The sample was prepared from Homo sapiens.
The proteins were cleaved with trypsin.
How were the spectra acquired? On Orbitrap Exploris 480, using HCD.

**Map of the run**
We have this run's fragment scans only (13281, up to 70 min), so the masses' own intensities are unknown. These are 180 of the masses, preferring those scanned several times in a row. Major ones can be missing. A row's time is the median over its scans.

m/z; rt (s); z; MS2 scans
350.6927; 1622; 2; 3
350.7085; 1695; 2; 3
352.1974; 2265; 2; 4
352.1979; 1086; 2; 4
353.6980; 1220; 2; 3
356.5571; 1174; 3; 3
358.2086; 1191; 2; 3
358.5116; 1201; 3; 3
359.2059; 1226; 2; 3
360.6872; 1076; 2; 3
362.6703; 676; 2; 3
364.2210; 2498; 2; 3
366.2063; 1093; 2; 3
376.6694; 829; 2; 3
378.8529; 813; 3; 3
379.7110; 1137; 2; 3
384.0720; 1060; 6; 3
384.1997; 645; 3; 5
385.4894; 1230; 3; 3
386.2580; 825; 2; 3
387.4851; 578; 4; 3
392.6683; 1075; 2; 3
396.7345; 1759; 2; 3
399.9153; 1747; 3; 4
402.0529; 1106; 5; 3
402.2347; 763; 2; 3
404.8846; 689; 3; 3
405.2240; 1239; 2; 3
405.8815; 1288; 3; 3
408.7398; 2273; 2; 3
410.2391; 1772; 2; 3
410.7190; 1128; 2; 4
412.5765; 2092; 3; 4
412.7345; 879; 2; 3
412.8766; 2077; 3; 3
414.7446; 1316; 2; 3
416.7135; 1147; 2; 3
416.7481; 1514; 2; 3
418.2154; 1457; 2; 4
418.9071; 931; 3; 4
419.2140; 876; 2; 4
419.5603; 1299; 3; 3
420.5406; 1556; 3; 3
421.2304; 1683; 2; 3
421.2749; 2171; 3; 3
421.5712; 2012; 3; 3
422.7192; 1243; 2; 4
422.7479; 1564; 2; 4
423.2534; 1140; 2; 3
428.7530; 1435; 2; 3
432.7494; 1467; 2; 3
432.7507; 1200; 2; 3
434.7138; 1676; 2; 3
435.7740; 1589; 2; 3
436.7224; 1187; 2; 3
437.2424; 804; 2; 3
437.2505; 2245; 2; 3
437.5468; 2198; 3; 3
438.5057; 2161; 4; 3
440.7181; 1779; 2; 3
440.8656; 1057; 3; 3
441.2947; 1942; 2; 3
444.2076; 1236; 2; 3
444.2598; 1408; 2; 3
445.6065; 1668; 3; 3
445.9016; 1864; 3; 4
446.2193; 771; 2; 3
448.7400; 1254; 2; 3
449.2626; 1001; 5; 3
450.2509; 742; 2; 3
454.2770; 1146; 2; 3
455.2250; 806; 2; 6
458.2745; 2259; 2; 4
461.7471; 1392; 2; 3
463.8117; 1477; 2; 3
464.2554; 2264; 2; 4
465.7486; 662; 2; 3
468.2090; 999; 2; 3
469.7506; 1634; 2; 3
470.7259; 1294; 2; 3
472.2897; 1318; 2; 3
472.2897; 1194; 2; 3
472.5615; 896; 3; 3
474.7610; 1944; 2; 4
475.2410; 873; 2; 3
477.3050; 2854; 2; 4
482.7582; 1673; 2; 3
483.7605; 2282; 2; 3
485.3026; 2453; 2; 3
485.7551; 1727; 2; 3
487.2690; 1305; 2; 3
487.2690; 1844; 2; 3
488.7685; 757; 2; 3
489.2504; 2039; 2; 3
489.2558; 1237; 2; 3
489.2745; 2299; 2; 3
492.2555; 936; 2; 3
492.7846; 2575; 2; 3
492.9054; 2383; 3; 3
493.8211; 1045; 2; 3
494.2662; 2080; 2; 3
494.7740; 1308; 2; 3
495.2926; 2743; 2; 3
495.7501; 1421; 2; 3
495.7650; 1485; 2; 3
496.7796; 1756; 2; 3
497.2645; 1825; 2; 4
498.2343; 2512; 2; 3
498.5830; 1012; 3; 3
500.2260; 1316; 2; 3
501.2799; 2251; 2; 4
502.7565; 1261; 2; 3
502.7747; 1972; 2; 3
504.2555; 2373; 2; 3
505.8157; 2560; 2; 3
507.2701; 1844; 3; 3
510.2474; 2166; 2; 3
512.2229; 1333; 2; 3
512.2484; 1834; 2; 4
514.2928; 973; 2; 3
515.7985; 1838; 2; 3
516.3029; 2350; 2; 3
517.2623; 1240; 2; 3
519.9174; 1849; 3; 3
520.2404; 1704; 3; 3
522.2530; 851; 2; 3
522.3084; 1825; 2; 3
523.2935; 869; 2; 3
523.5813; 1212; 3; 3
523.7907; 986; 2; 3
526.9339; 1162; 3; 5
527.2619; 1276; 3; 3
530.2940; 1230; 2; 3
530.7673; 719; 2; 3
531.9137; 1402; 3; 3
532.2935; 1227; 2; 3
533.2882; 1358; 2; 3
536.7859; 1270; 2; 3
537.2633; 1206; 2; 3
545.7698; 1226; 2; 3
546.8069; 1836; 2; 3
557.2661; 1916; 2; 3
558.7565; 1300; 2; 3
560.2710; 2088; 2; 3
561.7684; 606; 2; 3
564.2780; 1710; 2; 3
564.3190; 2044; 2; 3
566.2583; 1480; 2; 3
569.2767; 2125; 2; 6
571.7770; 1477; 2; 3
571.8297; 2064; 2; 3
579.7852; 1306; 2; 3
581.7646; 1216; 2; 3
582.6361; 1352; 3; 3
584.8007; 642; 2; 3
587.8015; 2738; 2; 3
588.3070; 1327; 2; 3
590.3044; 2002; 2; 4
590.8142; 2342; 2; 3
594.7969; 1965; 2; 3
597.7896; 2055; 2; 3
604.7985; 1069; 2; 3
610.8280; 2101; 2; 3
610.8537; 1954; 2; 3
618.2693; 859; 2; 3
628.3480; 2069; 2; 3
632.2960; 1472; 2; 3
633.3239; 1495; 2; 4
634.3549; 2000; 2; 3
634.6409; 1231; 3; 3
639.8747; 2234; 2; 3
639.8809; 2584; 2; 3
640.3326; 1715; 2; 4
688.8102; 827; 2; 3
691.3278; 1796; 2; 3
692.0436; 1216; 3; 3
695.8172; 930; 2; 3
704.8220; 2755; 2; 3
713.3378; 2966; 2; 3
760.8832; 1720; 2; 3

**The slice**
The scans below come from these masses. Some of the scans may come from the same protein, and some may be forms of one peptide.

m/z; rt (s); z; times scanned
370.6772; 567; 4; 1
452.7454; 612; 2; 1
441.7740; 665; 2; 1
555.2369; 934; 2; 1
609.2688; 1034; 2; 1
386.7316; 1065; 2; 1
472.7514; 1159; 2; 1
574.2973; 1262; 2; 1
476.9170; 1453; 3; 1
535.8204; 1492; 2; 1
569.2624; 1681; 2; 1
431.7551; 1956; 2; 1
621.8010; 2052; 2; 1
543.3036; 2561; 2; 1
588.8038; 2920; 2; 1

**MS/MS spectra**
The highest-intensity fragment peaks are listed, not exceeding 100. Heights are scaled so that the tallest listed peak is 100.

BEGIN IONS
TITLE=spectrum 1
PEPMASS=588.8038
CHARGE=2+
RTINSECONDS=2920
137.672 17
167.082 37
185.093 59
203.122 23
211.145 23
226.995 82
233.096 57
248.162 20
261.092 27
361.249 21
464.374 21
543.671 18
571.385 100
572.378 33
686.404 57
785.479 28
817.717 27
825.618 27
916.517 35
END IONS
Candidates:
1. EMMVDPLLTK 99%
Source protein: Probable ATP-dependent RNA helicase DHX35 (DHX35, Q9H5Z1)
Fragment matches:
571.385  y5
233.096  a2
686.404  y6
916.517  y8
785.479  y7
261.092  b2
211.145  int(PL)
361.249  y3
248.162  y2

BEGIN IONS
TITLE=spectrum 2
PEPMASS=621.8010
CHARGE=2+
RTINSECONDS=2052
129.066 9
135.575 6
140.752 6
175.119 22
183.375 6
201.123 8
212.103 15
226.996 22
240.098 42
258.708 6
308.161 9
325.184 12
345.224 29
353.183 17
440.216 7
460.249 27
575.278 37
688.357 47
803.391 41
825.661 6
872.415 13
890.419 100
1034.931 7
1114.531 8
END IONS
Candidates:
1. [Glu->pyro-Glu]-EQISDIDDAVR 75%
2. something else 25%
Source protein: Activated RNA polymerase II transcriptional coactivator p15 (SUB1, P53999), if the peptide is right
Fragment matches:
890.419  y8
688.357  y6
240.098  b2
803.391  y7
575.278  y5
345.224  y3
460.249  y4
175.119  y1
353.183  b3
212.103  a2
872.415  y8-H2O
325.184  a3
1114.531  y10-NH3
201.123  int(IS)
440.216  b4

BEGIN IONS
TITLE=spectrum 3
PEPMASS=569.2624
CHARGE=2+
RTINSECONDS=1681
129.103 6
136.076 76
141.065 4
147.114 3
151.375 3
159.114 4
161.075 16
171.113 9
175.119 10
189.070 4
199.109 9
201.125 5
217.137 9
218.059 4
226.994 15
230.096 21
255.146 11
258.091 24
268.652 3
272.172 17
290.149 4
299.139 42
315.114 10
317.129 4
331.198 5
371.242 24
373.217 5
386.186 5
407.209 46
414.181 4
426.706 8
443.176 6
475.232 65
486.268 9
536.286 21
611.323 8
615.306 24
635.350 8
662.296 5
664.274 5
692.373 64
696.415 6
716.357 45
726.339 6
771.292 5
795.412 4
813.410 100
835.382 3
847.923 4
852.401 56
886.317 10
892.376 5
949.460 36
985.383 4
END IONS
Candidates:
1. GMPC[Carbamidomethyl]GVYTPR 99%
Source protein: Insulin-like growth factor-binding protein 4 (IGFBP4, P22692)
Fragment matches:
136.076  imm(Y)
475.232  y8^2
692.373  y6
852.401  y7
949.460  y8
258.091  int(PC[Carbamidomethyl])
536.286  y4
230.096  int(PC[Carbamidomethyl]-CO)
272.172  y2
161.075  a2
255.146  y2-NH3
315.114  int(PC[Carbamidomethyl]G)
175.119  y1
199.109  int(TP)
171.113  int(TP-CO)
426.706  y7^2
635.350  y5
373.217  y3
189.070  b2
414.181  int(PC[Carbamidomethyl]GV)
317.129  int(C[Carbamidomethyl]GV)
218.059  int(C[Carbamidomethyl]G)
835.382  y7-NH3

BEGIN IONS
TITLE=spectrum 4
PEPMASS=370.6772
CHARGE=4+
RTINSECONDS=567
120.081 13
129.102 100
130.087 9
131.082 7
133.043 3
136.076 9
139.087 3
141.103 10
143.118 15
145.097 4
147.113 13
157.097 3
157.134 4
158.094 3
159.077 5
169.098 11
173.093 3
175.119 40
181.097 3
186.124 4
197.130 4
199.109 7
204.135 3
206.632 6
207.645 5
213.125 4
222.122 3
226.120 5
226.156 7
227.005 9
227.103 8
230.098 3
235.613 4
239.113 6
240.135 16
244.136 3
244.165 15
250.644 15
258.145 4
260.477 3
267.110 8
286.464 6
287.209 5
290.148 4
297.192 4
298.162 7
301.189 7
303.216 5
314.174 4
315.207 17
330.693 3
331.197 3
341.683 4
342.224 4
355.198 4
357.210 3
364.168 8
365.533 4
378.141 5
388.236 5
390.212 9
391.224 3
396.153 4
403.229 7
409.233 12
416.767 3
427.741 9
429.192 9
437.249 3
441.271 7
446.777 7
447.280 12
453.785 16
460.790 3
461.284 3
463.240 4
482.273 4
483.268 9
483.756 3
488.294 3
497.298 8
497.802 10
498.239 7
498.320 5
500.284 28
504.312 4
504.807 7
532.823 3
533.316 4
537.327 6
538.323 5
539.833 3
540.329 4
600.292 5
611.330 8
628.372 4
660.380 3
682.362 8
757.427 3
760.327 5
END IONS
Candidates:
1. HEEKVPC[Carbamidomethyl]HVC[Carbamidomethyl]GK 90%
Source protein: Myc-associated zinc finger protein (MAZ, P56270)
Fragment matches:
129.102  y1-H2O
147.113  y1
130.087  y1-NH3
429.192  y7^2
364.168  y3
267.110  b2
286.464  y7^3
239.113  a2
600.292  y5
378.141  b3-H2O
760.327  y6
186.124  y2-H2O
396.153  b3
463.240  y4
133.043  imm(C(cam))
204.135  y2
Likely interfering peptide: KEPEKPIDR, 3+, precursor 371.21. Ions: y1 175.119, b2 258.145, y2 290.148, b3 355.198, y3 403.229, y4 500.284, y6 757.427

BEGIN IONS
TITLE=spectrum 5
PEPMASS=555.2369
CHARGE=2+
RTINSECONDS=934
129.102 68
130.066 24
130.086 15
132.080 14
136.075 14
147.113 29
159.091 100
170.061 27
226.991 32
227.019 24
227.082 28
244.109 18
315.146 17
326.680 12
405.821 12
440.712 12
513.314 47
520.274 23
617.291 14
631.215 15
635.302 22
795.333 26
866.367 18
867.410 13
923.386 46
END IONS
Candidates:
1. WGAC[Carbamidomethyl]DGGTGTK 99%
Source protein: Midkine (MDK, P21741)
Fragment matches:
159.091  imm(W)
129.102  y1-H2O
923.386  y10
147.113  y1
795.333  y8
520.274  y6
635.302  y7
244.109  b2
866.367  y9
315.146  b3
130.086  y1-NH3
617.291  y7-H2O

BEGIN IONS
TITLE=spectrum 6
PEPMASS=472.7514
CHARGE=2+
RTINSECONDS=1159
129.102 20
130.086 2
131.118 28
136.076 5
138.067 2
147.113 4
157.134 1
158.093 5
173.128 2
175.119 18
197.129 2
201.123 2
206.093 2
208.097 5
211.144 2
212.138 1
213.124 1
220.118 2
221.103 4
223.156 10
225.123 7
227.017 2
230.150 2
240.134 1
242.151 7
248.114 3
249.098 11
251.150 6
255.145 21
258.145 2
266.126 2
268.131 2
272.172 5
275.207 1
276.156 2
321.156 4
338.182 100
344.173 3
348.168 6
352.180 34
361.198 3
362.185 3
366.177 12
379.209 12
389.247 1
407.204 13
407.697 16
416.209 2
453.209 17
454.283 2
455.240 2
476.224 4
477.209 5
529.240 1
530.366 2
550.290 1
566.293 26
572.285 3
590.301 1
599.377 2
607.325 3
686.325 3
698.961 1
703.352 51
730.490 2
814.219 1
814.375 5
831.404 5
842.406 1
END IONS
Candidates:
1. LQHIDYR 99%
Source protein: Small nuclear ribonucleoprotein-associated proteins B and B' (SNRPB, P14678) (or a close relative)
Fragment matches:
338.182  y2
703.352  y5
352.180  y5^2
566.293  y4
175.119  y1
453.209  y3
407.697  y6-NH3^2
407.204  y6-H2O^2
366.177  int(HID)
379.209  b3
223.156  int(HI-CO)
225.123  b2-NH3
242.151  b2
251.150  int(HI)
831.404  y6
136.076  imm(Y)
158.093  y1-NH3
321.156  y2-NH3
362.185  b3-NH3
361.198  b3-H2O
607.325  b5
686.325  y5-NH3
266.126  int(QH)
416.209  y6^2
529.240  int(HIDY)

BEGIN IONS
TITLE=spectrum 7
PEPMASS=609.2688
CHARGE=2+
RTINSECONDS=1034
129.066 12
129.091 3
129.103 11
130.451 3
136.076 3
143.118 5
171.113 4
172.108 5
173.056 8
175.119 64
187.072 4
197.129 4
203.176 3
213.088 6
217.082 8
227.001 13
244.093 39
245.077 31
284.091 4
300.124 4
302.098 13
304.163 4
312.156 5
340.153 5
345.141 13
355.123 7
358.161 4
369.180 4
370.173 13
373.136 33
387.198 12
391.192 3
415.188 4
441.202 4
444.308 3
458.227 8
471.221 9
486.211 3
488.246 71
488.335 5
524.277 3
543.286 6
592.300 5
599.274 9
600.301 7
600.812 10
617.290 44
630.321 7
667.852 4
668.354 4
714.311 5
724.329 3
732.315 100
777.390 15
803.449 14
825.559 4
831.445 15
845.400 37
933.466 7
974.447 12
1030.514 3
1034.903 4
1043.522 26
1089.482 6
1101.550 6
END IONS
Candidates:
1. AGDEIDEPSER 99%
Source protein: Zinc finger protein 512 (ZNF512, Q96ME7)
Fragment matches:
732.315  y6
488.246  y4
175.119  y1
617.290  y5
244.093  b3
845.400  y7
373.136  b4
245.077  int(DE)
302.098  int(GDE)
345.141  a4
129.066  b2
974.447  y8
599.274  y5-H2O
471.221  y4-NH3
217.082  int(SE)
173.056  int(GD)
355.123  b4-H2O
714.311  y6-H2O
340.153  int(DEI-H2O)
358.161  int(DEI)
304.163  y2
391.192  y3

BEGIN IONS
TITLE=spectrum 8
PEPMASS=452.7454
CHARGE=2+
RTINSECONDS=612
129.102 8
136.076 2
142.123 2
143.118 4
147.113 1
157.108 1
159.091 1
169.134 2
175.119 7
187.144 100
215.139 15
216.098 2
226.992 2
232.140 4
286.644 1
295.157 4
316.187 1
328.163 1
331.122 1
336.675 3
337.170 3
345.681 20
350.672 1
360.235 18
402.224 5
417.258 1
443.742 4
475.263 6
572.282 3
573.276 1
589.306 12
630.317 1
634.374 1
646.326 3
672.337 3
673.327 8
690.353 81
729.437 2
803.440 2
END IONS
Candidates:
1. TITNDKGR 99%
Source protein: Heat shock cognate 71 kDa protein (HSPA8, P11142) (or a close relative)
Fragment matches:
187.144  a2
690.353  y6
345.681  y6^2
360.235  y3
215.139  b2
589.306  y5
673.327  y6-NH3
175.119  y1
475.263  y4
402.224  y7^2
295.157  y5^2
232.140  y2
443.742  prec-H2O^2
572.282  y5-NH3
336.675  y6-H2O^2
672.337  y6-H2O
337.170  y6-NH3^2
216.098  int(TN)
803.440  y7
286.644  y5-NH3^2
316.187  b3
157.108  y1-H2O

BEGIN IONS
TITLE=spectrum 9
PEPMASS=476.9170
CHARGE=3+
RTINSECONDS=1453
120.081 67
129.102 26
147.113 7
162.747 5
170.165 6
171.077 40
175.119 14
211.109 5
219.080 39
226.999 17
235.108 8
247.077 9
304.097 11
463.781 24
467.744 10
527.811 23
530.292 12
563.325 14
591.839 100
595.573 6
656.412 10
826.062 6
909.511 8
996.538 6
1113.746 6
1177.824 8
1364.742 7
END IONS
Candidates:
1. DMGAQGGRPSLIAR 90%
Source protein: Chromobox protein homolog 8 (CBX8, Q9HC52)
Fragment matches:
591.839  y12^2
219.080  a2
463.781  y9^2
527.811  y10^2
175.119  y1
563.325  y11^2
304.097  b3
656.412  y6
247.077  b2

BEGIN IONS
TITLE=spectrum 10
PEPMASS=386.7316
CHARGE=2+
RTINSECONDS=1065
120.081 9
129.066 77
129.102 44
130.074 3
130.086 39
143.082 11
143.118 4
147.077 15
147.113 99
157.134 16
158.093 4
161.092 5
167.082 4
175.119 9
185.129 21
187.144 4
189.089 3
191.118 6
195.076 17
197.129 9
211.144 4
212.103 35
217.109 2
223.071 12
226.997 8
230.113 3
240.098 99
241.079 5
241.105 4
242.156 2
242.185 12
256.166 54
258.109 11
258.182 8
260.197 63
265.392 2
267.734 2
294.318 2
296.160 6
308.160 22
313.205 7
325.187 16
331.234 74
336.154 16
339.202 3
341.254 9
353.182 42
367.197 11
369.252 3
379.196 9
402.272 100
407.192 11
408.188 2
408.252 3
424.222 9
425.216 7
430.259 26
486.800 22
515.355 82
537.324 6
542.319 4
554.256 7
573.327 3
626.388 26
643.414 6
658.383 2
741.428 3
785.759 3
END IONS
Candidates:
1. EQLAALK 99%
Source protein: ATPase inhibitor, mitochondrial (ATP5IF1, Q9UII2)
Fragment matches:
402.272  y4
147.113  y1
240.098  b2-H2O
515.355  y5
331.234  y3
260.197  y2
256.166  int(LAA)
129.102  y1-H2O
353.182  b3-H2O
130.086  y1-NH3
626.388  y6-NH3
185.129  int(LA)
157.134  int(LA-CO)
242.185  y2-H2O
258.109  b2
143.082  int(AA)
424.222  b4-H2O
258.182  y5^2
643.414  y6
241.079  b2-NH3
369.252  int(LAAL)
230.113  a2

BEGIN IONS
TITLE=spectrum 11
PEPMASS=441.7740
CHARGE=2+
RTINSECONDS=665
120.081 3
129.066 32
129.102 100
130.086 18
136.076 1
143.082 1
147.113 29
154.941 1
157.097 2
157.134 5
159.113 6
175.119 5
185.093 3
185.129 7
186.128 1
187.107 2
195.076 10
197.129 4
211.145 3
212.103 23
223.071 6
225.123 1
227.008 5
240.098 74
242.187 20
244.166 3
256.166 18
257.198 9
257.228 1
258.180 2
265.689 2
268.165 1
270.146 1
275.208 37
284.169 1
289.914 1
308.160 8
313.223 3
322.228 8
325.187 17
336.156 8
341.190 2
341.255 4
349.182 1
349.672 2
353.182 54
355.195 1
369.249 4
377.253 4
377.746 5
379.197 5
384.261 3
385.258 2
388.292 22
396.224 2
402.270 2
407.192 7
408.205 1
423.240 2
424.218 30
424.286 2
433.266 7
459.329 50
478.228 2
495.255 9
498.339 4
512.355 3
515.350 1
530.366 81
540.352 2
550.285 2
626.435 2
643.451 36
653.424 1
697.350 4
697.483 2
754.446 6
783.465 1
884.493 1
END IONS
Candidates:
1. [Glu->pyro-Glu]-EQLAALKK 75%
2. something else 25%
Source protein: ATPase inhibitor, mitochondrial (ATP5IF1, Q9UII2), if the peptide is right
Fragment matches:
129.102  y1-H2O
530.366  y5
240.098  b2
353.182  b3
459.329  y4
275.208  y2
643.451  y6
424.218  b4
147.113  y1
212.103  a2
388.292  y3
242.187  int(LK)
130.086  y1-NH3
256.166  int(LAA)
325.187  a3
495.255  b5
257.198  y2-H2O
322.228  y6^2
336.156  b3-NH3
433.266  prec-NH3^2
185.129  int(LA)
407.192  b4-NH3
223.071  b2-NH3
157.134  int(LA-CO)
377.746  y7-NH3^2
369.249  int(LAAL)
313.223  int(ALK)
384.261  int(AALK)
478.228  b5-NH3
258.180  y2-NH3
396.224  a4
265.689  y5^2
143.082  int(AA)

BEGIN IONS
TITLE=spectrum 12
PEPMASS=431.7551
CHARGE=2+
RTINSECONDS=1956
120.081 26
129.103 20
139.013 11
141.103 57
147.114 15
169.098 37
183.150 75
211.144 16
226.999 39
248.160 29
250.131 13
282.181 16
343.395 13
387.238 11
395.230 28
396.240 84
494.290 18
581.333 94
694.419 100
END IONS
Candidates:
1. APLSVFTK 99%
Source protein: Transcription initiation factor TFIID subunit 2 (TAF2, Q6P1X5)
Fragment matches:
694.419  y6
581.333  y5
396.240  y7^2
183.150  int(PL-CO)
141.103  a2
169.098  b2
248.160  y2
395.230  y3
120.081  imm(F)
129.103  y1-H2O
494.290  y4
282.181  b3
211.144  int(PL)
147.114  y1
387.238  y7-H2O^2

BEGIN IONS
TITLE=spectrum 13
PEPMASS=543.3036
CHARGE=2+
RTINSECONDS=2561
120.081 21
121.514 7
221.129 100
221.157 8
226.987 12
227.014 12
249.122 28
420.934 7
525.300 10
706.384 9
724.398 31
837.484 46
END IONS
Candidates:
1. TFLKSSFQK 90%
Source protein: Lysine-specific demethylase 4C (KDM4C, Q9H3R0)
Fragment matches:
221.129  a2
837.484  y7
724.398  y6
249.122  b2
120.081  imm(F)
706.384  y6-H2O

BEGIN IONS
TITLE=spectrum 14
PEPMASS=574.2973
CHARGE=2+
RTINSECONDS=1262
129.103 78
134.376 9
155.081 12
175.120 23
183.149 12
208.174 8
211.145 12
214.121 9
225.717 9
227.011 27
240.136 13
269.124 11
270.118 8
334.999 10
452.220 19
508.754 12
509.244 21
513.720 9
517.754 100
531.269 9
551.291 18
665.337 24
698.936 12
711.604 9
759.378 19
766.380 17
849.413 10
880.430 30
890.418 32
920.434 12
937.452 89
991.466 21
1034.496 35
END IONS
Candidates:
1. LPGNTNVNYR 99%
Source protein: Nucleosome-remodeling factor subunit BPTF (BPTF, Q12830)
Fragment matches:
517.754  y9^2
937.452  y8
1034.496  y9
880.430  y7
665.337  y5
175.120  y1
509.244  y9-NH3^2
452.220  y3
551.291  y4
766.380  y6
920.434  y8-NH3
508.754  y9-H2O^2
155.081  int(PG)
211.145  b2
183.149  a2
269.124  int(PGN)

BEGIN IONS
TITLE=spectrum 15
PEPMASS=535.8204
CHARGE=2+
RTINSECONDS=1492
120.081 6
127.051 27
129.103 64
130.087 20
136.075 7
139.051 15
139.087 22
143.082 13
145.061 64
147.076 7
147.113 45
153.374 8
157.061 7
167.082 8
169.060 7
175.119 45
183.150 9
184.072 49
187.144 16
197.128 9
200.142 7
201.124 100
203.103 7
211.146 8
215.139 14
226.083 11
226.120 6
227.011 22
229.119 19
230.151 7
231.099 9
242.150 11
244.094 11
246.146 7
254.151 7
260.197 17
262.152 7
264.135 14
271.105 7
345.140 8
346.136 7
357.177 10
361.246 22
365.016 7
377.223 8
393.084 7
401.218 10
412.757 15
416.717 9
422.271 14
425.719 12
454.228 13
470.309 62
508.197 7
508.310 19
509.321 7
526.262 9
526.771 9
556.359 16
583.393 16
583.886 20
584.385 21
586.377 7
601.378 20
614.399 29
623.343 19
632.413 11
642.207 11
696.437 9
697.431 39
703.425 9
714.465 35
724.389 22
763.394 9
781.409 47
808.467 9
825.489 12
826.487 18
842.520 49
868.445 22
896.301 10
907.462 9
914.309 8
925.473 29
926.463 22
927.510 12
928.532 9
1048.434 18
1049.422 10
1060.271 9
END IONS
Candidates: none found

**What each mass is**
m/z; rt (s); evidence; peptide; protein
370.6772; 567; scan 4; HEEKVPC[Carbamidomethyl]HVC[Carbamidomethyl]GK; MAZ
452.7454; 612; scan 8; TITNDKGR; HSPA8 (or a close relative)
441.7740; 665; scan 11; [Glu->pyro-Glu]-EQLAALKK (uncertain); ATP5IF1, if the peptide is right
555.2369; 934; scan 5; WGAC[Carbamidomethyl]DGGTGTK; MDK
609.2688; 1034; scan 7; AGDEIDEPSER; ZNF512
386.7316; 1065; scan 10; EQLAALK; ATP5IF1
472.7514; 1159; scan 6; LQHIDYR; SNRPB (or a close relative)
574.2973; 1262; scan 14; LPGNTNVNYR; BPTF
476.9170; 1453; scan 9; DMGAQGGRPSLIAR; CBX8
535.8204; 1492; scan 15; unlabelled; -
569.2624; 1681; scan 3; GMPC[Carbamidomethyl]GVYTPR; IGFBP4
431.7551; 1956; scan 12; APLSVFTK; TAF2
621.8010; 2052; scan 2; [Glu->pyro-Glu]-EQISDIDDAVR (uncertain); SUB1, if the peptide is right
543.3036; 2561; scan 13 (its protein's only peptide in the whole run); TFLKSSFQK; KDM4C (rests on one peptide)
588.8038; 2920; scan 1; EMMVDPLLTK; DHX35